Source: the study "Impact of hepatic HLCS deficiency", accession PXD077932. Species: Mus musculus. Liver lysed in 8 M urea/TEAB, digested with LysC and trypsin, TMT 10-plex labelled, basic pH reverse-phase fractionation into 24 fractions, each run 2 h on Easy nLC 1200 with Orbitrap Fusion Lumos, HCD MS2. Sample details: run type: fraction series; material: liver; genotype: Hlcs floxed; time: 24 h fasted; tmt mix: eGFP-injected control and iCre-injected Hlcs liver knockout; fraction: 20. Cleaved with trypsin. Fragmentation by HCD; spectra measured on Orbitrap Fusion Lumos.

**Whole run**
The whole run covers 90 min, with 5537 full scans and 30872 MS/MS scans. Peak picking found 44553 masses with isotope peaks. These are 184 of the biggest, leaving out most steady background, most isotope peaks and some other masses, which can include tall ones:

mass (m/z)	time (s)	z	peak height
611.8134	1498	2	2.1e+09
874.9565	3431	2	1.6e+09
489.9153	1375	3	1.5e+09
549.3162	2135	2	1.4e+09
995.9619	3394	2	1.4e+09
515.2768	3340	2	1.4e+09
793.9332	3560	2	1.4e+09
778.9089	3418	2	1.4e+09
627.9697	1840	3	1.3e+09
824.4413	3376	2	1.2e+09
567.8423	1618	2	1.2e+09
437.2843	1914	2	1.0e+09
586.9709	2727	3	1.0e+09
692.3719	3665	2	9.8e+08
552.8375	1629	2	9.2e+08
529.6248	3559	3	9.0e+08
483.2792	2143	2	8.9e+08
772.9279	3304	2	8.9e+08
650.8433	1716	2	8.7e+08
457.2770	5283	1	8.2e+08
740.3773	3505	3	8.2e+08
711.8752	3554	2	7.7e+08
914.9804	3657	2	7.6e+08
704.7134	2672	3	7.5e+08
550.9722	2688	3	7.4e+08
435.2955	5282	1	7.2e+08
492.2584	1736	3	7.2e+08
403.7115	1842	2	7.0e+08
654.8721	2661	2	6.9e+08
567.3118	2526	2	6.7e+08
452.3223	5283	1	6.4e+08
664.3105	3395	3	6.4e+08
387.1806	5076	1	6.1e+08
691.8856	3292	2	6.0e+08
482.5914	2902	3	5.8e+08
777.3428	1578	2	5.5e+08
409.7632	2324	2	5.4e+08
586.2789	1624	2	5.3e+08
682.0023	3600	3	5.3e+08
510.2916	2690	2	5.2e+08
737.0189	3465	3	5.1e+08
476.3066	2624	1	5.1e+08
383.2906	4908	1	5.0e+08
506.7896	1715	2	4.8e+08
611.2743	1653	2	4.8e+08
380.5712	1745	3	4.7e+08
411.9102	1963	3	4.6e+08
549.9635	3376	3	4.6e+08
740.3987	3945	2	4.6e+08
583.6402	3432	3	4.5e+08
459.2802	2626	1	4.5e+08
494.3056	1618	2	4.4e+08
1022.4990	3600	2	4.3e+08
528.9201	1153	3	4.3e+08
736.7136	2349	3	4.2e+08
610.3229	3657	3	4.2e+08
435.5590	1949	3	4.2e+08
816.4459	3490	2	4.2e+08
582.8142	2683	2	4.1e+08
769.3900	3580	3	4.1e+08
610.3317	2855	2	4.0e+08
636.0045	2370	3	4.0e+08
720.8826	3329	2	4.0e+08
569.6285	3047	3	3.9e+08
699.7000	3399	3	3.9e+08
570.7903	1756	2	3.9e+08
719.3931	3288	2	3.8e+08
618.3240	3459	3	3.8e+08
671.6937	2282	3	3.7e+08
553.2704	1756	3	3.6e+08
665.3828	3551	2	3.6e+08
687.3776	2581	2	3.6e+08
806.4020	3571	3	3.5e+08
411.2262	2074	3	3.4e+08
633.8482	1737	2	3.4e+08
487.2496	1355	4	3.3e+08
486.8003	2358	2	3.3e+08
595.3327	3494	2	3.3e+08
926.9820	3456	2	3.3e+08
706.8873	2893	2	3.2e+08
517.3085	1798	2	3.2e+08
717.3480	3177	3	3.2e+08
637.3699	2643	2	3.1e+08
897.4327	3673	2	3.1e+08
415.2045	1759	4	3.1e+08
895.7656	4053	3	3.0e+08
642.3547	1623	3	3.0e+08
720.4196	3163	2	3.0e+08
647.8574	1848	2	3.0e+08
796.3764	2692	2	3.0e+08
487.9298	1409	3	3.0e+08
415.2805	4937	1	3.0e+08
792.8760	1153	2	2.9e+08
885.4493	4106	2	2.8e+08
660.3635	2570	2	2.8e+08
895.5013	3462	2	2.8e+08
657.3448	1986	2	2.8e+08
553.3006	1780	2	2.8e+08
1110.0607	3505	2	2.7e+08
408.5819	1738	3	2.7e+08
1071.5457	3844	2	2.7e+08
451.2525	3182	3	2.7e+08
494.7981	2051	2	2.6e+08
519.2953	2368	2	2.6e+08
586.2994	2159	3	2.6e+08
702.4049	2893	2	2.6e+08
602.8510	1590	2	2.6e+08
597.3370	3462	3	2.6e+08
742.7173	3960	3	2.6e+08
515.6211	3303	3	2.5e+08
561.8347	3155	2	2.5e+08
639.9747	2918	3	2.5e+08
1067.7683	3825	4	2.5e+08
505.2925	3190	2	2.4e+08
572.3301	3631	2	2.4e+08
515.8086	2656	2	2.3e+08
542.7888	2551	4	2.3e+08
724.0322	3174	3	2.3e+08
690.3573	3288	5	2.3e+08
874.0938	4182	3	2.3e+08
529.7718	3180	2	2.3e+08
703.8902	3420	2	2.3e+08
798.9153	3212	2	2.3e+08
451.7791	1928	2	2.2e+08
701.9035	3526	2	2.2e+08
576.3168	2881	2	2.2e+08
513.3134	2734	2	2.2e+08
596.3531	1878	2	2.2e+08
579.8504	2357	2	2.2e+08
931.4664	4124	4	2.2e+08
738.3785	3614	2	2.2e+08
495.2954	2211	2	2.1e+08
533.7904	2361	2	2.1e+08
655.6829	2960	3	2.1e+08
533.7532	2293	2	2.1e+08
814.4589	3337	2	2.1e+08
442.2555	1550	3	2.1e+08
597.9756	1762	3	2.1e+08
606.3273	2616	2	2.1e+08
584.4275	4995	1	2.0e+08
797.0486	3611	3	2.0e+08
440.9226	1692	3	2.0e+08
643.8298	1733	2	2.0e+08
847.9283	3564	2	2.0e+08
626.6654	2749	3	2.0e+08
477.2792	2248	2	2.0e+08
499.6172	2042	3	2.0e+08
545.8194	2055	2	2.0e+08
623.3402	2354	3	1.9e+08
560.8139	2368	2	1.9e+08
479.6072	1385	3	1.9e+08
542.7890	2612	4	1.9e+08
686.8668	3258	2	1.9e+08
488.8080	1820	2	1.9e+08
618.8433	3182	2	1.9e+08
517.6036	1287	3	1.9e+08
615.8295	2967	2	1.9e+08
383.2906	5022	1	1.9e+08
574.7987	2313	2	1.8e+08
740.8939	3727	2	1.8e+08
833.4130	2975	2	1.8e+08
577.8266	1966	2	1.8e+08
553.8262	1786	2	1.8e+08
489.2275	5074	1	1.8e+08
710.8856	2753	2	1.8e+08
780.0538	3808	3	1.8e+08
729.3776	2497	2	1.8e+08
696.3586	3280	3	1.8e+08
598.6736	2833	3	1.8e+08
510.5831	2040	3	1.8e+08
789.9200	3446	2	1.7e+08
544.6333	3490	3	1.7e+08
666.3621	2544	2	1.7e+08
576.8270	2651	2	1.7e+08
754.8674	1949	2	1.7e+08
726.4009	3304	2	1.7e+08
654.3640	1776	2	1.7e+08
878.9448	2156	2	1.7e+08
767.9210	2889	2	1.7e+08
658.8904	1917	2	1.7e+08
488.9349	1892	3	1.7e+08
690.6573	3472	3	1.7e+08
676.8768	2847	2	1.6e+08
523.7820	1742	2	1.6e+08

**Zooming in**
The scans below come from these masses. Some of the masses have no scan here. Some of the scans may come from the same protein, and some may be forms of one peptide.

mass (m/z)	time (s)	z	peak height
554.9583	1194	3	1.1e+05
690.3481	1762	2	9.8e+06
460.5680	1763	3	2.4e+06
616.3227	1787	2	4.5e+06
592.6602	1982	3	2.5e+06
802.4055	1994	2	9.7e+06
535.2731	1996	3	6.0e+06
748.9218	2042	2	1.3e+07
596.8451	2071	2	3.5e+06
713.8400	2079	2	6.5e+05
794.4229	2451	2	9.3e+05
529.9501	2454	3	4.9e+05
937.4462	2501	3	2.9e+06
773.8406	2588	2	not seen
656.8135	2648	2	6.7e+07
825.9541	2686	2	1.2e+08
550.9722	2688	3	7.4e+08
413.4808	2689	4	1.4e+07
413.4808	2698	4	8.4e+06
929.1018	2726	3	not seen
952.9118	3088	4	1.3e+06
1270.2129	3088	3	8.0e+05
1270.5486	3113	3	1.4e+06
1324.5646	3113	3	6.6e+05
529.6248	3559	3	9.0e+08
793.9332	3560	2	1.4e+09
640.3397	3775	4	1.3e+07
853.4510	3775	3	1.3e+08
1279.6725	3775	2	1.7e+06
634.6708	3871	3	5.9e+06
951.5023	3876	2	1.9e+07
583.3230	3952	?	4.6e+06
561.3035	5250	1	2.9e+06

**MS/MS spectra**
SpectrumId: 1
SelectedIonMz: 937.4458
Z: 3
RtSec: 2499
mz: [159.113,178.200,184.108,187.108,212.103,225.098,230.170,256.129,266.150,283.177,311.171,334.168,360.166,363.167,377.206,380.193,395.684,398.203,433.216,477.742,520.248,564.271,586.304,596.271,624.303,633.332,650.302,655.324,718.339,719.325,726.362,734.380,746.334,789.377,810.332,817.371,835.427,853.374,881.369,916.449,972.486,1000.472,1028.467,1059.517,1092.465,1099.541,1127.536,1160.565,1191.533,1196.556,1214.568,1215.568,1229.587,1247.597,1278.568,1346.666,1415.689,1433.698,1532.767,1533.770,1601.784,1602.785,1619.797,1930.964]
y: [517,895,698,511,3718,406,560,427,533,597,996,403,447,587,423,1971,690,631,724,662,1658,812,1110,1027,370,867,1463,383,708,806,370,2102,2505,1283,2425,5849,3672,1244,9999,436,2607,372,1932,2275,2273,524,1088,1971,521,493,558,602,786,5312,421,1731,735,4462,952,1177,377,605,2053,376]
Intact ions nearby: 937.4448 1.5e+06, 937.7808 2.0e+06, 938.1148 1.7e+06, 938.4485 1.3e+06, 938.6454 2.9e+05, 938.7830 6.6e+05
Labelled peaks: 433.22 y5 | 520.25 y6 | 633.33 y7 | 734.38 y8 | 835.43 y9 | 972.49 y10 | 1059.52 y11 | 1160.57 y12 | 1247.60 y13 | 624.30 y13 2+ | 1346.67 y14 | 1433.70 y15 | 1532.77 y16 | 1619.80 y17 | 377.21 b1 | 650.30 b4 | 810.33 b5 | 881.37 b6 | 1092.47 b8 | 1191.53 b9 | 1278.57 b10 | 477.74 y10-H2O 2+ | 1229.59 y13-H2O | 1415.69 y15-H2O | 1601.78 y17-H2O | 1602.79 y17-NH3 | 586.30 b4-CH4SO | 746.33 b5-CH4SO | 817.37 b6-CH4SO | 1028.47 b8-CH4SO | 1127.54 b9-CH4SO | 1214.57 b10-CH4SO | 853.37 a6 | 159.11 VS-CO internal | 184.11 PN-CO internal | 187.11 VS internal | 212.10 PN internal | 225.10 SH internal | 311.17 PNV internal | 398.20 PNVS internal | 230.17 cleaved tag | 1215.57 b10-CH4SO isotope | 1533.77 y16 isotope
Best match: (tmt)-M(ox)SGEC(cam)APNVSVSVSTSHTTISGGGSR
Probability: 99%
Protein: Keratin, type II cytoskeletal 1 (KRT1, P04264, Homo sapiens) (or a close relative), a common contaminant

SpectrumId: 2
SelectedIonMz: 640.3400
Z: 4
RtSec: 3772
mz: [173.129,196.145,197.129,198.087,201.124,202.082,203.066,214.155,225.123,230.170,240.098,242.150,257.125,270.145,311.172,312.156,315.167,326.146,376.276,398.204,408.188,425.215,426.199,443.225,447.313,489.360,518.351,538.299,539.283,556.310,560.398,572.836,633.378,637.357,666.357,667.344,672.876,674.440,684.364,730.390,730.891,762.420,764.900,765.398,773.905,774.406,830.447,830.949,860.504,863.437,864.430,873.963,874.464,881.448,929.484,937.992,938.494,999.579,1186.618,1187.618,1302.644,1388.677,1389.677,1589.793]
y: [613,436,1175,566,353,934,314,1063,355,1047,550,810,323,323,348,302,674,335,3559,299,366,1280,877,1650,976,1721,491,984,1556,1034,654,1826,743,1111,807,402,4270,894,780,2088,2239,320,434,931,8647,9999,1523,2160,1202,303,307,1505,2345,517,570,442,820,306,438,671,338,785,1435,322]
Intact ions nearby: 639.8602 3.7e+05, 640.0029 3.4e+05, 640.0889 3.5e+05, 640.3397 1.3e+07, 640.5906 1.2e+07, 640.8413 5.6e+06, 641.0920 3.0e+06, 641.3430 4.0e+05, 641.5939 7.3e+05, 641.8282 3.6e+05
Labelled peaks: 376.28 y1 | 489.36 y2 | 560.40 y3 | 674.44 y4 | 860.50 y6 | 572.84 y8 2+ | 637.36 y9 2+ | 672.88 y10 2+ | 730.39 y11 2+ | 773.91 y12 2+ | 830.45 y13 2+ | 873.96 y14 2+ | 937.99 y15 2+ | 242.15 b2 | 443.23 b4 | 556.31 b5 | 684.36 b6 | 999.58 y7-NH3 | 764.90 y12-H2O 2+ | 765.40 y12-NH3 2+ | 929.48 y15-NH3 2+ | 225.12 b2-NH3 | 311.17 b3-H2O | 312.16 b3-NH3 | 425.22 b4-H2O | 426.20 b4-NH3 | 538.30 b5-H2O | 539.28 b5-NH3 | 666.36 b6-H2O | 667.34 b6-NH3 | 881.45 b8-H2O | 214.16 a2 | 173.13 IS-CO internal | 201.12 IS internal | 202.08 SN internal | 203.07 SD internal | 257.13 QQ internal | 315.17 ISN internal | 230.17 cleaved tag | 730.89 y11 2+ isotope | 774.41 y12 2+ isotope | 830.95 y13 2+ isotope | 874.46 y14 2+ isotope | 938.49 y15 2+ isotope
Best match: QISNLQQSISDAEQRGENALK(tmt)
Probability: 99%
Protein: Keratin, type II cytoskeletal 1 (KRT1, P04264, Homo sapiens) (or a close relative), a common contaminant

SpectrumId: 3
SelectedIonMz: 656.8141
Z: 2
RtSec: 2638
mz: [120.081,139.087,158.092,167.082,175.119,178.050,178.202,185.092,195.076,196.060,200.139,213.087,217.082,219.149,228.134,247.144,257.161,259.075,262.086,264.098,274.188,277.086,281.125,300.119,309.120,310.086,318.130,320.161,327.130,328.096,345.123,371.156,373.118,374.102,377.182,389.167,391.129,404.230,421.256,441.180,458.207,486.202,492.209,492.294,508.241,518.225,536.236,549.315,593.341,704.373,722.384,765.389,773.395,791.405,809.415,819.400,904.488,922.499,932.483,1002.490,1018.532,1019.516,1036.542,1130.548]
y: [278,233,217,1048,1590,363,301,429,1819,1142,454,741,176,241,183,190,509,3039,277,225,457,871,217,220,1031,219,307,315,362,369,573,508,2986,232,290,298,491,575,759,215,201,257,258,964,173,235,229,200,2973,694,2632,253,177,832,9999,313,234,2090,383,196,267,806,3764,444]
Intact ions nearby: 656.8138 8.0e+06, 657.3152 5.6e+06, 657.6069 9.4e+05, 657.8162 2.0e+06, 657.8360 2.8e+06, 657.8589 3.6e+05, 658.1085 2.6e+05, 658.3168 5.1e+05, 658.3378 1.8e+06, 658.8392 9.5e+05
Labelled peaks: 175.12 y1 | 274.19 y2 | 421.26 y3 | 492.29 y4 | 593.34 y5 | 722.38 y6 | 809.42 y7 | 922.50 y8 | 1036.54 y9 | 277.09 b2 | 391.13 b3 | 158.09 y1-NH3 | 257.16 y2-NH3 | 404.23 y3-NH3 | 704.37 y6-H2O | 791.41 y7-H2O | 904.49 y8-H2O | 1018.53 y9-H2O | 1019.52 y9-NH3 | 213.09 b2-CH4SO | 259.08 b2-H2O | 327.13 b3-CH4SO | 373.12 b3-H2O | 374.10 b3-NH3 | 486.20 b4-H2O | 200.14 NL-CO internal | 217.08 SE internal | 219.15 FV-CO internal | 228.13 NL internal | 247.14 FV internal | 262.09 M(ox)N internal | 300.12 SET-H2O internal | 318.13 SET internal | 320.16 TAF internal | 389.17 SETA internal | 120.08 imm F
Best match: EM(ox)NLSETAFVR
Probability: 99%
Protein: Phenazine biosynthesis-like domain-containing protein 2 (Pbld2, Q9CXN7)

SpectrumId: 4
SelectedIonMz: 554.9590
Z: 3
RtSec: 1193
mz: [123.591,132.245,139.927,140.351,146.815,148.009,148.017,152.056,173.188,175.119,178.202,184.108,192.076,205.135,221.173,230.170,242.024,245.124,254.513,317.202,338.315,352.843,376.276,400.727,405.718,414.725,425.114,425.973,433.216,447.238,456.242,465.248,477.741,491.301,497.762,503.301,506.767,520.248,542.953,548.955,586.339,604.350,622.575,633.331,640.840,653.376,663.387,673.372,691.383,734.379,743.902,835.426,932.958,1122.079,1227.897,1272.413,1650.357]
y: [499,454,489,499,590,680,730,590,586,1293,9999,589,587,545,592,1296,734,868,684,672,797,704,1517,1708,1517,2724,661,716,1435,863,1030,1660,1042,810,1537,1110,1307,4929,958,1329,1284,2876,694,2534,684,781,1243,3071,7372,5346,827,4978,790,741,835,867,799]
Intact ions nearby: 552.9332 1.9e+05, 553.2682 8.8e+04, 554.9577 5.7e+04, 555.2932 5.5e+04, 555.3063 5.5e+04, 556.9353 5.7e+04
Relative to scan 1, this peptide measures about 1147.46 Da lighter. The peaks in common include scan 1's y5, y6, y7, y8 and y9.
Labelled peaks: 175.12 y1 | 433.22 y5 | 520.25 y6 | 633.33 y7 | 734.38 y8 | 835.43 y9 | 317.20 b1 | 503.30 b3 | 604.35 b4 | 691.38 b5 | 414.73 b6 2+ | 465.25 b7 2+ | 245.12 y2-NH3 | 477.74 y10-H2O 2+ | 586.34 b4-H2O | 673.37 b5-H2O | 405.72 b6-H2O 2+ | 456.24 b7-H2O 2+ | 506.77 b8-H2O 2+ | 663.39 a5 | 548.96 precursor-H2O 3+ | 230.17 cleaved tag
Best match: (tmt)-SVSTSHTTISGGGSR
Probability: 99%
Protein: Keratin, type II cytoskeletal 1 (KRT1, P04264, Homo sapiens) (or a close relative), a common contaminant

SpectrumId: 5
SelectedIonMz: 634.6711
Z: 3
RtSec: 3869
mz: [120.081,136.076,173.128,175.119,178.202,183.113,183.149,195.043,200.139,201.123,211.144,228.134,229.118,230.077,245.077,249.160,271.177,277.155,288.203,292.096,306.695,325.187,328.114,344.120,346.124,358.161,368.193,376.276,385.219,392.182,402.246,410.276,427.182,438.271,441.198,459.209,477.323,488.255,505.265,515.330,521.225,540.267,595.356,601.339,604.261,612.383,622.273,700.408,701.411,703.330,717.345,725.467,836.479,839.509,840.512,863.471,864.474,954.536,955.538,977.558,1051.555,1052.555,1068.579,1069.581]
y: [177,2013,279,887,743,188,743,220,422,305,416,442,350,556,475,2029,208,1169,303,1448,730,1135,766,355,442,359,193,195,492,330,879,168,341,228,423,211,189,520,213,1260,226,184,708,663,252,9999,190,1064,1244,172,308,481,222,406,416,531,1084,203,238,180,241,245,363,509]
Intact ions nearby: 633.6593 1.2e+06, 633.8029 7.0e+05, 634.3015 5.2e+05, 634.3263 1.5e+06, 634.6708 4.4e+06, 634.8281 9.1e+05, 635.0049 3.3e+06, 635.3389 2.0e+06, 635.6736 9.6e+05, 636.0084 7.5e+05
Labelled peaks: 175.12 y1 | 288.20 y2 | 402.25 y3 | 515.33 y4 | 612.38 y5 | 306.70 y5 2+ | 725.47 y6 | 839.51 y7 | 954.54 y8 | 1068.58 y9 | 277.16 b2 | 505.27 b4 | 271.18 y2-NH3 | 385.22 y3-NH3 | 595.36 y5-NH3 | 1051.56 y9-NH3 | 717.35 b6-H2O | 249.16 a2 | 173.13 TV-CO internal | 183.11 TV-H2O internal | 183.15 IP-CO internal | 200.14 NI-CO internal | 201.12 TV internal | 211.14 IP internal | 228.13 NI internal | 229.12 ID internal | 230.08 ND internal | 245.08 DE internal | 325.19 NIP internal | 328.11 DET-H2O internal | 344.12 NDN internal | 346.12 DET internal | 358.16 IDE internal | 392.18 YID internal | 438.27 NIPL internal | 459.21 IDET internal | 521.23 YIDE internal | 136.08 imm Y | 840.51 y7 isotope | 955.54 y8 isotope | 1052.56 y9-NH3 isotope
Best match: LYIDETVNDNIPLNLR
Probability: 99%
Protein: Fibrinogen beta chain (Fgb, Q8K0E8)

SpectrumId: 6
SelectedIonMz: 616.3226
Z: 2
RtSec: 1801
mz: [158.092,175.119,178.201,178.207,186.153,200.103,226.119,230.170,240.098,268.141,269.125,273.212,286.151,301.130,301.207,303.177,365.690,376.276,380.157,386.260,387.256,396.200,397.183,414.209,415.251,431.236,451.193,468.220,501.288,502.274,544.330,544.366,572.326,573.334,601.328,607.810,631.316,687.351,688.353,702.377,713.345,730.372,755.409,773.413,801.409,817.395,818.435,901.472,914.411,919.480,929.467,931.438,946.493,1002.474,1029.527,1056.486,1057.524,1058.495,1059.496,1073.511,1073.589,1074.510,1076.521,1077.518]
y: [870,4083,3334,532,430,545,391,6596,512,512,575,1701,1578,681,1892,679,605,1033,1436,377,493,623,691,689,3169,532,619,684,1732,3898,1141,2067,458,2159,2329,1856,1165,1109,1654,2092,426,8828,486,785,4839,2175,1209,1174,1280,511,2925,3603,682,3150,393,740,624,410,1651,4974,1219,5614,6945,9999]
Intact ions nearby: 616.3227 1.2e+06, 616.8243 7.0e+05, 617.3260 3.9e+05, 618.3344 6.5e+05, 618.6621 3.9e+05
Labelled peaks: 175.12 y1 | 303.18 y2 | 431.24 y3 | 502.27 y4 | 631.32 y5 | 817.40 y6 | 931.44 y7 | 301.21 b1 | 415.25 b2 | 601.33 b3 | 730.37 b4 | 801.41 b5 | 929.47 b6 | 1057.52 b7 | 158.09 y1-NH3 | 286.15 y2-NH3 | 414.21 y3-NH3 | 914.41 y7-NH3 | 713.35 b4-NH3 | 273.21 a1 | 387.26 a2 | 573.33 a3 | 702.38 a4 | 773.41 a5 | 901.47 a6 | 1029.53 a7 | 607.81 precursor-NH3 2+ | 200.10 AQ internal | 301.13 NW internal | 230.17 cleaved tag
Best match: (tmt)-ANWEAQQR
Probability: 99%
Protein: Septin-7 (Septin7, O55131)

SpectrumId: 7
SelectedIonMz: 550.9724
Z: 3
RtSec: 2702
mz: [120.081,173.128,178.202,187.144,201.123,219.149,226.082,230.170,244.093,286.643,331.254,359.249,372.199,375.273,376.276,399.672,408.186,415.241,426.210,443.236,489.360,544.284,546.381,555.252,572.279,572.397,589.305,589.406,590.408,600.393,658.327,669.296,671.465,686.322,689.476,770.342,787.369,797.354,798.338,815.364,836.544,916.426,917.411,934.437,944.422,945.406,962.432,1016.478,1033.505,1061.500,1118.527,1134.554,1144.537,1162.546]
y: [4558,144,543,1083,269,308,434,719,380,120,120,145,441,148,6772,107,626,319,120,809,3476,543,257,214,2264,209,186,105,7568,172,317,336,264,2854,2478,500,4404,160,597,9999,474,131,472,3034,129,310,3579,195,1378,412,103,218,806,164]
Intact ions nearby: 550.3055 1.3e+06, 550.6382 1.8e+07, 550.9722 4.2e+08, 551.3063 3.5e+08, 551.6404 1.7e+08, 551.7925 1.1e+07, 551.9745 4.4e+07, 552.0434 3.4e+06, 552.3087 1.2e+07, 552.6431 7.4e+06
Labelled peaks: 376.28 y1 | 489.36 y2 | 590.41 y3 | 689.48 y4 | 836.54 y5 | 372.20 b3 | 443.24 b4 | 572.28 b5 | 286.64 b5 2+ | 686.32 b6 | 815.36 b7 | 408.19 b7 2+ | 962.43 b8 | 1061.50 b9 | 1162.55 b10 | 359.25 y1-NH3 | 572.40 y3-H2O | 671.47 y4-H2O | 426.21 b4-NH3 | 555.25 b5-NH3 | 669.30 b6-NH3 | 797.35 b7-H2O | 798.34 b7-NH3 | 399.67 b7-NH3 2+ | 944.42 b8-H2O | 945.41 b8-NH3 | 1144.54 b10-H2O | 415.24 a4 | 544.28 a5 | 658.33 a6 | 787.37 a7 | 934.44 a8 | 1033.51 a9 | 1134.55 a10 | 173.13 VT-CO internal | 201.12 VT internal | 226.08 EN-H2O internal | 244.09 EN internal | 120.08 imm F | 230.17 cleaved tag
Best match: RTNAENEFVTIK(tmt)
Probability: 99%
Protein: Keratin, type II cytoskeletal 1 (KRT1, P04264, Homo sapiens) (or a close relative), a common contaminant

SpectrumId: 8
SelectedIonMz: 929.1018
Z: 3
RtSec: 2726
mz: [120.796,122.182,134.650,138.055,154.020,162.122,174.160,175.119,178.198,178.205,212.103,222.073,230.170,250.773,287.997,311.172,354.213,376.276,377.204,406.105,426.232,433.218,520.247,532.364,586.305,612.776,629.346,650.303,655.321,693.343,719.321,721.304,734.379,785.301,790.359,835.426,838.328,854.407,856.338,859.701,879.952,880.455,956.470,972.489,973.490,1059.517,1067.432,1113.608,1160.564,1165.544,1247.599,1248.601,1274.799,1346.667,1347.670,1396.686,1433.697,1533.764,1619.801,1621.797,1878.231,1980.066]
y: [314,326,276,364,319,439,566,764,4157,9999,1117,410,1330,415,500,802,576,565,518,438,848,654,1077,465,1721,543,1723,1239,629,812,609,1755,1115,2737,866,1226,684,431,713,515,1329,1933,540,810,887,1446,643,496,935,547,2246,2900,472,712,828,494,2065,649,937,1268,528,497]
Against scan 1, the neutral mass is about 25.03 Da lighter. Shared peaks include scan 1's y9, y10, y11, y12, y13, y14, y15 and y17. Moved by the same mass: scan 1's b5 to 785.30, b6 to 856.34, b8 to 1067.43.
Labelled peaks: 175.12 y1 | 433.22 y5 | 520.25 y6 | 734.38 y8 | 835.43 y9 | 972.49 y10 | 1059.52 y11 | 1160.56 y12 | 1247.60 y13 | 1346.67 y14 | 1433.70 y15 | 1619.80 y17 | 785.30 b5 | 856.34 b6 | 1067.43 b8 | 838.33 b6-H2O | 311.17 PNV internal | 230.17 cleaved tag | 973.49 y10 isotope | 1248.60 y13 isotope | 1347.67 y14 isotope
Best match: (tmt)-MSGEC(triox)APNVSVSVSTSHTTISGGGSR
Probability: 80%
Competing matches: none of these [20%]
Protein: Keratin, type II cytoskeletal 1 (KRT1, P04264, Homo sapiens) (or a close relative), a common contaminant, if the peptide is right

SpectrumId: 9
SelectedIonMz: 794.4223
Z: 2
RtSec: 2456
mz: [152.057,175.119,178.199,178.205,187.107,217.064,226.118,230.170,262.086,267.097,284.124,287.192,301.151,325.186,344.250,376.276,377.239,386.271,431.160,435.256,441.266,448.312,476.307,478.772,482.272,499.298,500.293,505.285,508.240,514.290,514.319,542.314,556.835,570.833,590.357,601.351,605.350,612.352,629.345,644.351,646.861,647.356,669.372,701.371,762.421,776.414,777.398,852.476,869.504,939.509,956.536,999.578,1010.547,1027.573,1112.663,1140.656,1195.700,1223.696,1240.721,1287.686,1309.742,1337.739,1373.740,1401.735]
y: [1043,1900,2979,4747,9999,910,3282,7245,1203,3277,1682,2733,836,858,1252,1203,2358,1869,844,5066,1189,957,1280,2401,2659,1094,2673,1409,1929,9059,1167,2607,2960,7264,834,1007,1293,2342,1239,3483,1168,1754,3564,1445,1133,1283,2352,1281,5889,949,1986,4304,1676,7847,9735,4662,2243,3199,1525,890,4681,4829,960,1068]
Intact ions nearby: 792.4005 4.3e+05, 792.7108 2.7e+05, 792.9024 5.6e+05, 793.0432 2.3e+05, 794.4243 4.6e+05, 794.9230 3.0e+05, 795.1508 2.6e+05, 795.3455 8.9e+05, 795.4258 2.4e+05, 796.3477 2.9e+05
Labelled peaks: 187.11 y2 | 301.15 y3 | 386.27 b1 | 869.50 b6 | 435.26 b6 2+ | 956.54 b7 | 478.77 b7 2+ | 1027.57 b8 | 514.29 b8 2+ | 1140.66 b9 | 570.83 b9 2+ | 1287.69 b10 | 644.35 b10 2+ | 1401.74 b11 | 701.37 b11 2+ | 284.12 y3-NH3 | 431.16 y4-NH3 | 852.48 b6-NH3 | 939.51 b7-NH3 | 1010.55 b8-NH3 | 505.29 b8-H2O 2+ | 1223.70 b10-CH4SO | 1337.74 b11-CH4SO | 999.58 a8 | 1112.66 a9 | 1373.74 a11 | 762.42 precursor-CH4SO 2+ | 262.09 M(ox)N internal | 230.17 cleaved tag
Best match: (tmt)-RPISADSAIM(ox)NPA
Probability: 99%
Protein: Clathrin heavy chain 1 (Cltc, Q68FD5)

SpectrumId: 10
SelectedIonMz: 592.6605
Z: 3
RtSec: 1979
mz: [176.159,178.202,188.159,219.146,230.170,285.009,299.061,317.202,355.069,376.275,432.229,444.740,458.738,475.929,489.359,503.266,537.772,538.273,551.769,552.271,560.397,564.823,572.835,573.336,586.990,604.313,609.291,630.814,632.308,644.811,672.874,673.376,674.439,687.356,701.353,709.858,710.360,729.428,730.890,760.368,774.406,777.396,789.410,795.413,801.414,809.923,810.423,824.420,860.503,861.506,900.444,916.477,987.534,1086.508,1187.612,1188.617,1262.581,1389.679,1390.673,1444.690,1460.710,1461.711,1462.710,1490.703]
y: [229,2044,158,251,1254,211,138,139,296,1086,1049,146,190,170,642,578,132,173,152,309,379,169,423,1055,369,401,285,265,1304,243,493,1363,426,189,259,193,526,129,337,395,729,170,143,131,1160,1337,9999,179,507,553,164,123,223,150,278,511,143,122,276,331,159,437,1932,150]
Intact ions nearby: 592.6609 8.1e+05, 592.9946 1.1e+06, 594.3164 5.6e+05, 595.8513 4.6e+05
Compared with scan 2, the neutral mass is about 782.37 Da lighter. Shared peaks include that scan's y1, y2, y3, y4, y6, y8 2+ and y10 2+.
Labelled peaks: 376.28 y1 | 489.36 y2 | 560.40 y3 | 674.44 y4 | 860.50 y6 | 572.84 y8 2+ | 672.87 y10 2+ | 317.20 b1 | 432.23 b2 | 503.27 b3 | 632.31 b4 | 760.37 b5 | 458.74 b6 2+ | 551.77 b8 2+ | 604.31 a4 | 230.17 cleaved tag | 861.51 y6 isotope
Best match: (tmt)-SDAEQRGENALK(tmt)
Probability: 99%
Protein: Keratin, type II cytoskeletal 1 (KRT1, P04264, Homo sapiens) (or a close relative), a common contaminant

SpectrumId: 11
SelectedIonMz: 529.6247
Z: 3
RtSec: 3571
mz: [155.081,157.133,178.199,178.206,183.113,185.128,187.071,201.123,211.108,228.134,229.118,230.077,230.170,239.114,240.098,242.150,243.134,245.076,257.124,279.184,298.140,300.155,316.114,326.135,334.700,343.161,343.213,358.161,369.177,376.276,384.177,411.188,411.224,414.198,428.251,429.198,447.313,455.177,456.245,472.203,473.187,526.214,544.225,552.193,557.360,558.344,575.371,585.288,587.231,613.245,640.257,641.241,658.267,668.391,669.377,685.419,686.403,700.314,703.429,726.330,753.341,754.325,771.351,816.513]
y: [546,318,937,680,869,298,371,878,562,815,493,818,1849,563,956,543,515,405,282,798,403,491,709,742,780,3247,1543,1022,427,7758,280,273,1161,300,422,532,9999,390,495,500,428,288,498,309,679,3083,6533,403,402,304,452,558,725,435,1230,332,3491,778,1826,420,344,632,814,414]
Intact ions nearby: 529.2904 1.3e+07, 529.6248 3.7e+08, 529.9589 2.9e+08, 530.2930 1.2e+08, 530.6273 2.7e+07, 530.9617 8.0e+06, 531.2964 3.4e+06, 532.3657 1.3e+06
Labelled peaks: 376.28 y1 | 447.31 y2 | 575.37 y3 | 703.43 y4 | 816.51 y5 | 228.13 b2 | 343.16 b3 | 456.25 b4 | 585.29 b5 | 700.31 b6 | 771.35 b7 | 557.36 y3-H2O | 558.34 y3-NH3 | 685.42 y4-H2O | 686.40 y4-NH3 | 211.11 b2-NH3 | 326.14 b3-NH3 | 753.34 b7-H2O | 754.33 b7-NH3 | 428.25 a4 | 157.13 AL-CO internal | 185.13 AL internal | 187.07 DA internal | 201.12 DL-CO internal | 229.12 DL internal | 230.08 ND internal | 242.15 LQ internal | 243.13 LE internal | 245.08 ED internal | 257.12 QQ internal | 300.16 DAL internal | 316.11 EDA internal | 358.16 DLE internal | 429.20 LEDA internal | 472.20 NDLE internal | 473.19 DLED internal | 230.17 cleaved tag
Best match: LNDLEDALQQAK(tmt)
Probability: 99%
Protein: Keratin, type II cytoskeletal 1 (KRT1, P04264, Homo sapiens) (or a close relative), a common contaminant

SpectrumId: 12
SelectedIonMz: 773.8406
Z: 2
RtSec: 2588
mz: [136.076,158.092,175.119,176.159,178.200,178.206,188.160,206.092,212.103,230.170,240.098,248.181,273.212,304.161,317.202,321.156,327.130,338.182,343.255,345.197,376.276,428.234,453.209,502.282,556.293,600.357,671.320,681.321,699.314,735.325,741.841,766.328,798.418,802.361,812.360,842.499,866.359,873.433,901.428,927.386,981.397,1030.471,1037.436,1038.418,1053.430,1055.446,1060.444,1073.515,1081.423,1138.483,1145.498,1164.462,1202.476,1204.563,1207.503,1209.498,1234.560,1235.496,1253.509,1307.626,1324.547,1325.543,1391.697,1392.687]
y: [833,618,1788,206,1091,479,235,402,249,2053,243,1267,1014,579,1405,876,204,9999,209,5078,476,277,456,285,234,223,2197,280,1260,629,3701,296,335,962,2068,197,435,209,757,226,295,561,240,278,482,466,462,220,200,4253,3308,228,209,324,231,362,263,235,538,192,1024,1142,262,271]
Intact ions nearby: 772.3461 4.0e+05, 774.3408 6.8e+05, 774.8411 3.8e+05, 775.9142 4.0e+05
Labelled peaks: 175.12 y1 | 338.18 y2 | 453.21 y3 | 681.32 y5 | 812.36 y6 | 927.39 y7 | 1055.45 y8 | 1202.48 y9 | 345.20 b1 | 735.33 b4 | 866.36 b5 | 1209.50 b8 | 158.09 y1-NH3 | 321.16 y2-NH3 | 1037.44 y8-H2O | 1038.42 y8-NH3 | 1138.48 y9-CH4SO | 428.23 b2-CH4SO | 556.29 b3-CH4SO | 671.32 b4-CH4SO | 802.36 b5-CH4SO | 901.43 b6-CH4SO | 1030.47 b7-CH4SO | 1145.50 b8-CH4SO | 317.20 a1 | 741.84 precursor-CH4SO 2+ | 136.08 imm Y | 230.17 cleaved tag
Best match: (tmt)-N(deam)M(ox)QDMVEDYR
Probability: 99%
Protein: Keratin, type II cytoskeletal 1 (KRT1, P04264, Homo sapiens) (or a close relative), a common contaminant

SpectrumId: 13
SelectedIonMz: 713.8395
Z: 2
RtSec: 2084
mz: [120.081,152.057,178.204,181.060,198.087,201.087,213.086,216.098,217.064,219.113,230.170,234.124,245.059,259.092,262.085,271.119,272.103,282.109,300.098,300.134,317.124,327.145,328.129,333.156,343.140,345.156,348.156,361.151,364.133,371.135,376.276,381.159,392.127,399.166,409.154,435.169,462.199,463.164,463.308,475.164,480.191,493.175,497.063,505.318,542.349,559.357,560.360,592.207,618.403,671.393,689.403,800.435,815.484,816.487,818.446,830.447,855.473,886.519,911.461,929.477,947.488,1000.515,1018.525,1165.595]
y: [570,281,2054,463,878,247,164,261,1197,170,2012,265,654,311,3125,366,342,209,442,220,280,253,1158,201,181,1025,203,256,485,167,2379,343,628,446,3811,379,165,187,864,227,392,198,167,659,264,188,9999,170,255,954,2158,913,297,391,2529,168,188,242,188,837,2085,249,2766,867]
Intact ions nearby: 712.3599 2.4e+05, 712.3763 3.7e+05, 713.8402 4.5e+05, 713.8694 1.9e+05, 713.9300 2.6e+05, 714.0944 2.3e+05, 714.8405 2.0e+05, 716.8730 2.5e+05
Labelled peaks: 376.28 y1 | 463.31 y2 | 560.36 y3 | 689.40 y4 | 818.45 y5 | 947.49 y6 | 1018.53 y7 | 1165.60 y8 | 262.09 b2 | 409.15 b3 | 480.19 b4 | 542.35 y3-H2O | 671.39 y4-H2O | 800.44 y5-H2O | 929.48 y6-H2O | 1000.52 y7-H2O | 198.09 b2-CH4SO | 245.06 b2-NH3 | 345.16 b3-CH4SO | 392.13 b3-NH3 | 463.16 b4-NH3 | 592.21 b5-NH3 | 381.16 a3 | 201.09 AE internal | 219.11 FA internal | 259.09 EE internal | 333.16 NFA internal | 348.16 FAE internal | 462.20 NFAE internal | 120.08 imm F | 230.17 cleaved tag
Best match: M(ox)NFAEEEPSK(tmt)
Probability: 99%
Protein: Glutamyl aminopeptidase (Enpep, P16406)

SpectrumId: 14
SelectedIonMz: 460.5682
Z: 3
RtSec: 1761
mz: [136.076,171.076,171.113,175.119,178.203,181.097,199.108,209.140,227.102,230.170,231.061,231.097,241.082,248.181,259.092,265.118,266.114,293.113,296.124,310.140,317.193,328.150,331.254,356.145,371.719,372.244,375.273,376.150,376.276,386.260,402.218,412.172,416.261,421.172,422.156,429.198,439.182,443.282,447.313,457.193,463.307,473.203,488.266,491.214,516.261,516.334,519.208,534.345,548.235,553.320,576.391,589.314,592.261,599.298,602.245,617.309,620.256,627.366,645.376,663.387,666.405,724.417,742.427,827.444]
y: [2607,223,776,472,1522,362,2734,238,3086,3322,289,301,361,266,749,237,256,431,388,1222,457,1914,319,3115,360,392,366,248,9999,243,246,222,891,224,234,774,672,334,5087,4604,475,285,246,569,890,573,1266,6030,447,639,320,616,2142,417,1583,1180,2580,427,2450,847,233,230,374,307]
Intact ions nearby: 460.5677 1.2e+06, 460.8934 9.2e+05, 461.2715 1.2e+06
Labelled peaks: 376.28 y1 | 447.31 y2 | 534.35 y3 | 663.39 y4 | 199.11 b2 | 328.15 b3 | 457.19 b4 | 620.26 b5 | 516.33 y3-H2O | 645.38 y4-H2O | 742.43 y5-H2O | 371.72 y5-H2O 2+ | 181.10 b2-H2O | 310.14 b3-H2O | 439.18 b4-H2O | 602.25 b5-H2O | 171.11 a2 | 429.20 a4 | 592.26 a5 | 227.10 PE internal | 231.10 EE-CO internal | 241.08 EE-H2O internal | 259.09 EE internal | 265.12 EY-CO internal | 293.11 EY internal | 356.15 PEE internal | 422.16 EEY internal | 519.21 PEEY internal | 136.08 imm Y | 230.17 cleaved tag
Best match: TPEEYPESAK(tmt)
Probability: 99%
Protein: N(G),N(G)-dimethylarginine dimethylaminohydrolase 1 (Ddah1, Q9CWS0)

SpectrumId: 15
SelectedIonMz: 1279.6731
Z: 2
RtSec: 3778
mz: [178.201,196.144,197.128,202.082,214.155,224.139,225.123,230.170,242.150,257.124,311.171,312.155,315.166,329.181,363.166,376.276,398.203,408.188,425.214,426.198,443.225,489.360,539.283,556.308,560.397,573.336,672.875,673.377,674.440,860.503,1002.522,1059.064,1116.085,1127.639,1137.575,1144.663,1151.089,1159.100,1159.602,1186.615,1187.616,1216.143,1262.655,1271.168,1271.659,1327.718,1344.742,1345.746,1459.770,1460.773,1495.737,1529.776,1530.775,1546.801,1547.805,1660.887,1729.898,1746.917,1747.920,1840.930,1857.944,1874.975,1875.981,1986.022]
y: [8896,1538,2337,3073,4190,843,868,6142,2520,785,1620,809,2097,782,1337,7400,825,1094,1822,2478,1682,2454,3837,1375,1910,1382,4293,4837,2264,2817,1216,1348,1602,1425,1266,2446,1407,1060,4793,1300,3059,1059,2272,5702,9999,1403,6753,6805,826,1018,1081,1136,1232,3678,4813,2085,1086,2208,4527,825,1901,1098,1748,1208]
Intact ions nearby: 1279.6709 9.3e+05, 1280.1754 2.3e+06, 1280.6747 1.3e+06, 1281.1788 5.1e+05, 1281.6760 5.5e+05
Same neutral mass as scan 2, at another charge and at about the same time. The peaks in common include scan 2's b4, b5, y1, y2, y3, y4, y6 and y10 2+.
Labelled peaks: 376.28 y1 | 489.36 y2 | 560.40 y3 | 674.44 y4 | 860.50 y6 | 1144.66 y8 | 1344.74 y10 | 672.88 y10 2+ | 1459.77 y11 | 1546.80 y12 | 1746.92 y14 | 1874.98 y15 | 1159.10 y19 2+ | 242.15 b2 | 329.18 b3 | 443.23 b4 | 556.31 b5 | 1127.64 y8-NH3 | 1327.72 y10-NH3 | 1529.78 y12-NH3 | 1729.90 y14-NH3 | 1857.94 y15-NH3 | 1986.02 y16-NH3 | 224.14 b2-H2O | 225.12 b2-NH3 | 311.17 b3-H2O | 312.16 b3-NH3 | 425.21 b4-H2O | 426.20 b4-NH3 | 539.28 b5-NH3 | 214.16 a2 | 1271.17 precursor-NH3 2+ | 202.08 SN internal | 257.12 QQ internal | 315.17 ISN internal | 230.17 cleaved tag | 673.38 y10 2+ isotope | 1271.66 precursor-NH3 2+ isotope | 1345.75 y10 isotope | 1460.77 y11 isotope | 1530.78 y12-NH3 isotope | 1547.81 y12 isotope | 1747.92 y14 isotope | 1875.98 y15 isotope
Best match: QISNLQQSISDAEQRGENALK(tmt)
Probability: 99%
Protein: Keratin, type II cytoskeletal 1 (KRT1, P04264, Homo sapiens) (or a close relative), a common contaminant

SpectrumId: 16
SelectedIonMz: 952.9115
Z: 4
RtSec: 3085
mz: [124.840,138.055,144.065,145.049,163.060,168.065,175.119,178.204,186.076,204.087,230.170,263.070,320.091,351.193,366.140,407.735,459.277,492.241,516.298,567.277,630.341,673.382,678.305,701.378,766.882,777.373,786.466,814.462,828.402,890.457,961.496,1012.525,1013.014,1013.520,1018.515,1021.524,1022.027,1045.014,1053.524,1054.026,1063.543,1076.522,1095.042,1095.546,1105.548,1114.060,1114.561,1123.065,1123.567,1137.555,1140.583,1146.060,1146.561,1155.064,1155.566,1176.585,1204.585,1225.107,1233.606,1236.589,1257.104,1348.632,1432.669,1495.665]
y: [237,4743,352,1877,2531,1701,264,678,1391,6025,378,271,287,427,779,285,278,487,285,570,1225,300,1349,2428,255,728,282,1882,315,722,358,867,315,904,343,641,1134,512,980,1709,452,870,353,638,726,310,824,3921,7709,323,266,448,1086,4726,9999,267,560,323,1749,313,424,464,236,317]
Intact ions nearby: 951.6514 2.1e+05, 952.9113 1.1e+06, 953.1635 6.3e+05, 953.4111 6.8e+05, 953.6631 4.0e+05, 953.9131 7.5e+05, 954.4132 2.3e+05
Labelled peaks: 175.12 y1 | 459.28 b3 | 516.30 b4 | 630.34 b5 | 701.38 b6 | 814.46 b7 | 961.50 b8 | 1076.52 b9 | 1204.59 b11 | 1012.53 y10-H2O | 1140.58 b11-CH4SO | 673.38 a6 | 786.47 a7 | 1176.59 a11 | 138.06 oxonium HexNAc fragment | 144.07 oxonium HexNAc fragment | 168.07 oxonium HexNAc-2H2O | 186.08 oxonium HexNAc-H2O | 204.09 oxonium HexNAc | 366.14 oxonium HexHexNAc | 1053.52 Y0 2+ | 1155.06 Y1 2+ | 320.09 M(ox)DG internal | 230.17 cleaved tag | 1013.52 y10-H2O isotope | 1054.03 Y0 2+ isotope | 1155.57 Y1 2+ isotope
Best match: (tmt)-GTAGNALM(ox)DGASQLVGEN(HexNAc2Hex8)R
Probability: 90%
Protein: Fibrinogen beta chain (Fgb, Q8K0E8)

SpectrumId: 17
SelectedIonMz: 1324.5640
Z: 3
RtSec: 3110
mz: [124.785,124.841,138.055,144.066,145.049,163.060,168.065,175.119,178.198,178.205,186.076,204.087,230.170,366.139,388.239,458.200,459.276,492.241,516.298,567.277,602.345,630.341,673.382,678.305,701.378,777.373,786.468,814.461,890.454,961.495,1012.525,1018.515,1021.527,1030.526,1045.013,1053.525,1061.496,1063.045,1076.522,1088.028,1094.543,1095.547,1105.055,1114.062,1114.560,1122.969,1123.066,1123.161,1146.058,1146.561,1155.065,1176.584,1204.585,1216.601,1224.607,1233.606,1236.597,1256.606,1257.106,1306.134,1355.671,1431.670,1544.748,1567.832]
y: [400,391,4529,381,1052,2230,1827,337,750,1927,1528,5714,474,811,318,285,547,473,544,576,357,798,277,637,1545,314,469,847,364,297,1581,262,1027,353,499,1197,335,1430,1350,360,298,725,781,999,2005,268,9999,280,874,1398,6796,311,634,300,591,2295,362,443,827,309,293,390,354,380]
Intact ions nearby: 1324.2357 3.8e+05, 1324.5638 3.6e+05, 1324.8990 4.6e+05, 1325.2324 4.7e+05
Labelled peaks: 175.12 y1 | 1030.53 y10 | 388.24 b2 | 459.28 b3 | 516.30 b4 | 630.34 b5 | 701.38 b6 | 814.46 b7 | 961.50 b8 | 1076.52 b9 | 1204.59 b11 | 458.20 y4-NH3 | 1012.53 y10-H2O | 1355.67 b13-CH4SO | 1567.83 b15-CH4SO | 602.35 a5 | 673.38 a6 | 786.47 a7 | 1176.58 a11 | 138.06 oxonium HexNAc fragment | 144.07 oxonium HexNAc fragment | 168.07 oxonium HexNAc-2H2O | 186.08 oxonium HexNAc-H2O | 204.09 oxonium HexNAc | 366.14 oxonium HexHexNAc | 1053.53 Y0 2+ | 1155.07 Y1 2+ | 1256.61 Y2 2+ | 230.17 cleaved tag | 1257.11 Y2 2+ isotope
Best match: (tmt)-GTAGNALM(ox)DGASQLVGEN(HexNAc2Hex9)R via the M+1 peak
Probability: 90%
Protein: Fibrinogen beta chain (Fgb, Q8K0E8)

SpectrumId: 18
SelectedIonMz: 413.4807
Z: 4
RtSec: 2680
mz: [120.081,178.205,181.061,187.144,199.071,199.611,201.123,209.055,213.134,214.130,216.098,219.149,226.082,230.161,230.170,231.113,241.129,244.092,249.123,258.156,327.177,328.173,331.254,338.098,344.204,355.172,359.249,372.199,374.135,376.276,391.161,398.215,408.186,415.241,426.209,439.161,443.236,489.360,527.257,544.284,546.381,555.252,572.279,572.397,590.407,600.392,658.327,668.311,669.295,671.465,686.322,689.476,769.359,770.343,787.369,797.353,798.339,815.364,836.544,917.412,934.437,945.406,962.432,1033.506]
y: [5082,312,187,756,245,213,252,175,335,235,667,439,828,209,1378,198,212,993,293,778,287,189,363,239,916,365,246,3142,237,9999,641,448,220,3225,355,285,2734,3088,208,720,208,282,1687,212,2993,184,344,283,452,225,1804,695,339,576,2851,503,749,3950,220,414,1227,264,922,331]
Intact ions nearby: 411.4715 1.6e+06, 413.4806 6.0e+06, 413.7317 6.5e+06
The same neutral mass as scan 7, in a different charge state and at about the same time. The peaks in common include scan 7's b7, b7 2+, b8, y1, y2, y3, y4 and y5.
Labelled peaks: 376.28 y1 | 489.36 y2 | 590.41 y3 | 689.48 y4 | 836.54 y5 | 258.16 b2 | 372.20 b3 | 443.24 b4 | 572.28 b5 | 686.32 b6 | 815.36 b7 | 408.19 b7 2+ | 962.43 b8 | 359.25 y1-NH3 | 572.40 y3-H2O | 671.47 y4-H2O | 241.13 b2-NH3 | 355.17 b3-NH3 | 426.21 b4-NH3 | 555.25 b5-NH3 | 668.31 b6-H2O | 669.30 b6-NH3 | 797.35 b7-H2O | 798.34 b7-NH3 | 945.41 b8-NH3 | 230.16 a2 | 344.20 a3 | 415.24 a4 | 544.28 a5 | 658.33 a6 | 787.37 a7 | 934.44 a8 | 201.12 VT internal | 216.10 TN internal | 226.08 EN-H2O internal | 244.09 EN internal | 391.16 NEF internal | 120.08 imm F | 230.17 cleaved tag
Best match: RTNAENEFVTIK(tmt)
Probability: 99%
Protein: Keratin, type II cytoskeletal 1 (KRT1, P04264, Homo sapiens) (or a close relative), a common contaminant

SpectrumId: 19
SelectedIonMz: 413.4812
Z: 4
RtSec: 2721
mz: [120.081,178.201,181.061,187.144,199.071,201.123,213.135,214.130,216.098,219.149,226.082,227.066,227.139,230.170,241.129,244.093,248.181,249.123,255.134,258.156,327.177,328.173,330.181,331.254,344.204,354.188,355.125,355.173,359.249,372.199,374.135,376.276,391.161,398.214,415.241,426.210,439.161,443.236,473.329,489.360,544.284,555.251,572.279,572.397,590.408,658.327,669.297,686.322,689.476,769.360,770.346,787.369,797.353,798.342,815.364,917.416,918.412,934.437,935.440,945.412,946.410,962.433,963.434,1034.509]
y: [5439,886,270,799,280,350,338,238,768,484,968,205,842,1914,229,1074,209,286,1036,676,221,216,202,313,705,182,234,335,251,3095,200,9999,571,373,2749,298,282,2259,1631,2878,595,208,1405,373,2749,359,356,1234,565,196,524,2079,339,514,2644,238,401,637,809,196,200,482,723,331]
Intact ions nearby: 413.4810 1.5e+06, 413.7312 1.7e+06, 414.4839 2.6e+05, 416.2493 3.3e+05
The same neutral mass as scan 7, at another charge and at about the same time. The peaks in common include scan 7's b5, b6, b7, b8, y1, y2, y3 and y4.
Labelled peaks: 376.28 y1 | 489.36 y2 | 590.41 y3 | 689.48 y4 | 258.16 b2 | 372.20 b3 | 443.24 b4 | 572.28 b5 | 686.32 b6 | 815.36 b7 | 962.43 b8 | 359.25 y1-NH3 | 572.40 y3-H2O | 241.13 b2-NH3 | 354.19 b3-H2O | 355.17 b3-NH3 | 426.21 b4-NH3 | 555.25 b5-NH3 | 669.30 b6-NH3 | 797.35 b7-H2O | 798.34 b7-NH3 | 945.41 b8-NH3 | 344.20 a3 | 415.24 a4 | 544.28 a5 | 658.33 a6 | 787.37 a7 | 934.44 a8 | 201.12 VT internal | 216.10 TN internal | 226.08 EN-H2O internal | 244.09 EN internal | 391.16 NEF internal | 120.08 imm F | 230.17 cleaved tag | 946.41 b8-NH3 isotope
Best match: RTNAENEFVTIK(tmt)
Probability: 99%
Protein: Keratin, type II cytoskeletal 1 (KRT1, P04264, Homo sapiens) (or a close relative), a common contaminant

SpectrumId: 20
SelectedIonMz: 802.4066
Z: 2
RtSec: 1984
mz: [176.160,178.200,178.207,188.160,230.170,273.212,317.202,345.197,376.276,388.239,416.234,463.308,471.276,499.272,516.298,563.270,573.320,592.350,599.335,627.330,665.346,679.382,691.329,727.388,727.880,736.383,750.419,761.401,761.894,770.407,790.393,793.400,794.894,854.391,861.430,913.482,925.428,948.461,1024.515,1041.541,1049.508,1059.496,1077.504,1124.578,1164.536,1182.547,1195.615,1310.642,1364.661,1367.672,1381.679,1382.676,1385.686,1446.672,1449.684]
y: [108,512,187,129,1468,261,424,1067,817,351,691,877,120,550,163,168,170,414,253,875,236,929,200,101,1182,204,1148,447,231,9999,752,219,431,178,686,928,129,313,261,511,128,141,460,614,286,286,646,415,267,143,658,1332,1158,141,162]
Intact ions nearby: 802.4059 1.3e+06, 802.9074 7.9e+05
Labelled peaks: 376.28 y1 | 463.31 y2 | 592.35 y3 | 679.38 y4 | 750.42 y5 | 913.48 y6 | 1041.54 y7 | 345.20 b1 | 416.23 b2 | 563.27 b3 | 691.33 b4 | 854.39 b5 | 925.43 b6 | 1024.52 y7-NH3 | 1124.58 y8-CH4SO | 1195.62 y9-CH4SO | 499.27 b3-CH4SO | 627.33 b4-CH4SO | 790.39 b5-CH4SO | 861.43 b6-CH4SO | 948.46 b7-CH4SO | 1077.50 b8-CH4SO | 1164.54 b9-CH4SO | 317.20 a1 | 388.24 a2 | 770.41 precursor-CH4SO 2+ | 793.40 precursor-H2O 2+ | 230.17 cleaved tag
Best match: (tmt)-DAM(ox)QYASESK(tmt)
Probability: 99%
Protein: Clathrin heavy chain 1 (Cltc, Q68FD5)

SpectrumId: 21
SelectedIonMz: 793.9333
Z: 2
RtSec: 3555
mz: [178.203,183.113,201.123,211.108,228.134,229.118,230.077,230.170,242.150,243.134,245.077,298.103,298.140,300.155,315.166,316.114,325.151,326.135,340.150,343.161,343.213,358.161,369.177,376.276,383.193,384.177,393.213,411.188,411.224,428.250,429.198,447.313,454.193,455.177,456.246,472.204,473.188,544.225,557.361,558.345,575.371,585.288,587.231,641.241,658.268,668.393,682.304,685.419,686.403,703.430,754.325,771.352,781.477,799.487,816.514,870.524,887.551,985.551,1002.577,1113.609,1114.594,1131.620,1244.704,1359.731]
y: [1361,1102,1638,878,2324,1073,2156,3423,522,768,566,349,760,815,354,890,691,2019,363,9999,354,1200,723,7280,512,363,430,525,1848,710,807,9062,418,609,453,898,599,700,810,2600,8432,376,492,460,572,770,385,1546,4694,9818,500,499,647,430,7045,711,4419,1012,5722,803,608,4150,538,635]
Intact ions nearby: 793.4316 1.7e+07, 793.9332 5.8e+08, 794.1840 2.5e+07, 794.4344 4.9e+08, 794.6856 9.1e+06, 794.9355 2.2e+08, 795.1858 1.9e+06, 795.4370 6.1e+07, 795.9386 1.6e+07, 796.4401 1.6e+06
Same neutral mass as scan 11, in a different charge state and at about the same time. Shared peaks include scan 11's b4, b5, b7, y1, y2, y3, y4 and y5.
Labelled peaks: 376.28 y1 | 447.31 y2 | 575.37 y3 | 703.43 y4 | 816.51 y5 | 887.55 y6 | 1002.58 y7 | 1131.62 y8 | 1244.70 y9 | 1359.73 y10 | 228.13 b2 | 343.16 b3 | 456.25 b4 | 585.29 b5 | 771.35 b7 | 557.36 y3-H2O | 558.35 y3-NH3 | 685.42 y4-H2O | 686.40 y4-NH3 | 799.49 y5-NH3 | 870.52 y6-NH3 | 985.55 y7-NH3 | 1113.61 y8-H2O | 1114.59 y8-NH3 | 211.11 b2-NH3 | 325.15 b3-H2O | 326.14 b3-NH3 | 682.30 b6-H2O | 754.33 b7-NH3 | 315.17 a3 | 428.25 a4 | 201.12 DL-CO internal | 229.12 DL internal | 230.08 ND internal | 242.15 LQ internal | 243.13 LE internal | 245.08 ED internal | 298.10 EDA-H2O internal | 300.16 DAL internal | 316.11 EDA internal | 340.15 DLE-H2O internal | 358.16 DLE internal | 429.20 LEDA internal | 472.20 NDLE internal | 473.19 DLED internal | 230.17 cleaved tag
Best match: LNDLEDALQQAK(tmt)
Probability: 99%
Protein: Keratin, type II cytoskeletal 1 (KRT1, P04264, Homo sapiens) (or a close relative), a common contaminant

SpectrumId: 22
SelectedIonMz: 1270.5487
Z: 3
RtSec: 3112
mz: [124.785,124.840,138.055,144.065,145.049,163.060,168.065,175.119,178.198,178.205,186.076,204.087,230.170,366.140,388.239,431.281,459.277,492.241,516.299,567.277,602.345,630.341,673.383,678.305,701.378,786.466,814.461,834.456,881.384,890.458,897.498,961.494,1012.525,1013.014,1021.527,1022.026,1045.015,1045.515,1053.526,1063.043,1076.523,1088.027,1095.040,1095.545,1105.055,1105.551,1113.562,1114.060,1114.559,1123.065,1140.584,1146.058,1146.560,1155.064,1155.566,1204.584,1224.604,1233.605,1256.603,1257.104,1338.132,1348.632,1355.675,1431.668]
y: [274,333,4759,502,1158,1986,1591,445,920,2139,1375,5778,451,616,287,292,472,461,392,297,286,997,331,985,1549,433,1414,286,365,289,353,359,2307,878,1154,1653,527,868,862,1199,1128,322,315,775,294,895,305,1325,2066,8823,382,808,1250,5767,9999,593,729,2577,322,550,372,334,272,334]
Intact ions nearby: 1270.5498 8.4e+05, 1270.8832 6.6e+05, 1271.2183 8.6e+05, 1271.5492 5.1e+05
Labelled peaks: 175.12 y1 | 388.24 b2 | 459.28 b3 | 516.30 b4 | 630.34 b5 | 701.38 b6 | 814.46 b7 | 961.49 b8 | 1076.52 b9 | 1204.58 b11 | 1012.53 y10-H2O | 897.50 b8-CH4SO | 1140.58 b11-CH4SO | 1355.68 b13-CH4SO | 431.28 a3 | 602.35 a5 | 673.38 a6 | 786.47 a7 | 138.06 oxonium HexNAc fragment | 144.07 oxonium HexNAc fragment | 168.07 oxonium HexNAc-2H2O | 186.08 oxonium HexNAc-H2O | 204.09 oxonium HexNAc | 366.14 oxonium HexHexNAc | 1053.53 Y0 2+ | 1155.06 Y1 2+ | 1256.60 Y2 2+ | 230.17 cleaved tag | 1155.57 Y1 2+ isotope | 1257.10 Y2 2+ isotope
Best match: (tmt)-GTAGNALM(ox)DGASQLVGEN(HexNAc2Hex8)R via the M+1 peak
Probability: 90%
Protein: Fibrinogen beta chain (Fgb, Q8K0E8)

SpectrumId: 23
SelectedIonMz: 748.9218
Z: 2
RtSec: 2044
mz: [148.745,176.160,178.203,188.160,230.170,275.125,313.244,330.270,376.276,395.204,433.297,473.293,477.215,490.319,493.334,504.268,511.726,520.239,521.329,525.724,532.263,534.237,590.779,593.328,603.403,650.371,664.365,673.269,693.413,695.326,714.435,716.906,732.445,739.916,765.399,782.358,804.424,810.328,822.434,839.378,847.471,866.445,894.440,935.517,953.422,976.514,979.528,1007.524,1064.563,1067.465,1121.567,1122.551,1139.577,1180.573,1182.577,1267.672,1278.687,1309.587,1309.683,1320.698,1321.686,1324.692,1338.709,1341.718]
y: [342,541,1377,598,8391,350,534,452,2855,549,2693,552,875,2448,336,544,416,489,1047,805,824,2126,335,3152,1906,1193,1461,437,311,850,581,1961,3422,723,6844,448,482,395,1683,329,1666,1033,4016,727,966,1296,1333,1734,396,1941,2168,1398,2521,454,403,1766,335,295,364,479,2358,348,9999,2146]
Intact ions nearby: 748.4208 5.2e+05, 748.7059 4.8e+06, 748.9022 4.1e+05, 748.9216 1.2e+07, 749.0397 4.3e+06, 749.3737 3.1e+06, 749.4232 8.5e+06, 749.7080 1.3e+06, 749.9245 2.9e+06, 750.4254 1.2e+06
Labelled peaks: 376.28 y1 | 490.32 y2 | 603.40 y3 | 732.45 y4 | 847.47 y5 | 976.51 y6 | 1139.58 y7 | 521.33 b2 | 650.37 b3 | 765.40 b4 | 894.44 b5 | 1007.52 b6 | 504.27 b6 2+ | 1121.57 b7 | 473.29 y2-NH3 | 714.44 y4-H2O | 1122.55 y7-NH3 | 330.27 a1 | 493.33 a2 | 866.45 a5 | 979.53 a6 | 739.92 precursor-H2O 2+ | 230.17 cleaved tag
Best match: (tmt)-KYEDEINK(tmt)
Probability: 65%
Competing matches: K(tmt)YEDEINK(tmt) [30%]
Too few site-determining ions to place the modification firmly.
Protein: Keratin, type II cytoskeletal 1 (KRT1, P04264, Homo sapiens) (or a close relative), a common contaminant

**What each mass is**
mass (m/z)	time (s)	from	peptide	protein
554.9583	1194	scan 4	(tmt)-SVSTSHTTISGGGSR	KRT1 of Homo sapiens (or a close relative), a contaminant
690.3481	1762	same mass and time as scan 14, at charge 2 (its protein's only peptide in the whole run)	TPEEYPESAK(tmt)	Ddah1 (rests on one peptide)
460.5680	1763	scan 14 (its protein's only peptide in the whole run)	TPEEYPESAK(tmt)	Ddah1 (rests on one peptide)
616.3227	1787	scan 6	(tmt)-ANWEAQQR	Septin7
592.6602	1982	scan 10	(tmt)-SDAEQRGENALK(tmt)	KRT1 of Homo sapiens (or a close relative), a contaminant
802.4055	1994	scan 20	(tmt)-DAM(ox)QYASESK(tmt)	Cltc
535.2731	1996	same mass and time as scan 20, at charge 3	(tmt)-DAM(ox)QYASESK(tmt)	Cltc
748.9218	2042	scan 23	(tmt)-KYEDEINK(tmt) (site uncertain)	KRT1 of Homo sapiens (or a close relative), a contaminant
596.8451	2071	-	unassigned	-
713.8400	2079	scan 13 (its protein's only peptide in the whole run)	M(ox)NFAEEEPSK(tmt)	Enpep (rests on one peptide)
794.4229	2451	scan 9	(tmt)-RPISADSAIM(ox)NPA	Cltc
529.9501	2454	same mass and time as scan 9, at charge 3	(tmt)-RPISADSAIM(ox)NPA	Cltc
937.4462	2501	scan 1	(tmt)-M(ox)SGEC(cam)APNVSVSVSTSHTTISGGGSR	KRT1 of Homo sapiens (or a close relative), a contaminant
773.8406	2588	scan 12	(tmt)-N(deam)M(ox)QDMVEDYR	KRT1 of Homo sapiens (or a close relative), a contaminant
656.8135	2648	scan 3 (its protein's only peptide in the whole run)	EM(ox)NLSETAFVR	Pbld2 (rests on one peptide)
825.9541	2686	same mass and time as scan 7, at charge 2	RTNAENEFVTIK(tmt)	KRT1 of Homo sapiens (or a close relative), a contaminant
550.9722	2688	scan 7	RTNAENEFVTIK(tmt)	KRT1 of Homo sapiens (or a close relative), a contaminant
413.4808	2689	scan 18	RTNAENEFVTIK(tmt)	KRT1 of Homo sapiens (or a close relative), a contaminant
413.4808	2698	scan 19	RTNAENEFVTIK(tmt)	KRT1 of Homo sapiens (or a close relative), a contaminant
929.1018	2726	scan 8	(tmt)-MSGEC(triox)APNVSVSVSTSHTTISGGGSR (uncertain)	KRT1 of Homo sapiens (or a close relative), a contaminant, if the peptide is right
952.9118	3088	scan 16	(tmt)-GTAGNALM(ox)DGASQLVGEN(HexNAc2Hex8)R	Fgb
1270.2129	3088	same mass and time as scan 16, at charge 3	(tmt)-GTAGNALM(ox)DGASQLVGEN(HexNAc2Hex8)R	Fgb
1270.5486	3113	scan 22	(tmt)-GTAGNALM(ox)DGASQLVGEN(HexNAc2Hex8)R via the M+1 peak	Fgb
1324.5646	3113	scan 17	(tmt)-GTAGNALM(ox)DGASQLVGEN(HexNAc2Hex9)R via the M+1 peak	Fgb
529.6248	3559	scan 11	LNDLEDALQQAK(tmt)	KRT1 of Homo sapiens (or a close relative), a contaminant
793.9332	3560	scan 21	LNDLEDALQQAK(tmt)	KRT1 of Homo sapiens (or a close relative), a contaminant
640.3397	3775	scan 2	QISNLQQSISDAEQRGENALK(tmt)	KRT1 of Homo sapiens (or a close relative), a contaminant
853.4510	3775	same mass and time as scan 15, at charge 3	QISNLQQSISDAEQRGENALK(tmt)	KRT1 of Homo sapiens (or a close relative), a contaminant
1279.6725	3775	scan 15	QISNLQQSISDAEQRGENALK(tmt)	KRT1 of Homo sapiens (or a close relative), a contaminant
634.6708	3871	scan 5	LYIDETVNDNIPLNLR	Fgb
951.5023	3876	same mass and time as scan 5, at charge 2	LYIDETVNDNIPLNLR	Fgb
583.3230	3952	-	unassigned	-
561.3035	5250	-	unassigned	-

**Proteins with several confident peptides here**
- Scans 1, 2, 4, 7, 10, 11, 12, 15, 18, 19, 21 and 23: 8 peptides of Keratin, type II cytoskeletal 1 (KRT1, P04264, Homo sapiens), a common contaminant. These scans cover residues 258-267, 269-288, 418-438, 444-455 and 493-518 of its 644 residues. 1 of the peptides could also come from a close relative. Scan 8 may belong here too.
- Scans 5, 16, 17 and 22: 2 peptides of Fibrinogen beta chain (Fgb, Q8K0E8). These scans cover residues 171-186 and 367-385 of its 481 residues.
- Scans 9 and 20: 2 peptides of Clathrin heavy chain 1 (Cltc, Q68FD5). These scans cover residues 64-76 and 1536-1545 of its 1675 residues.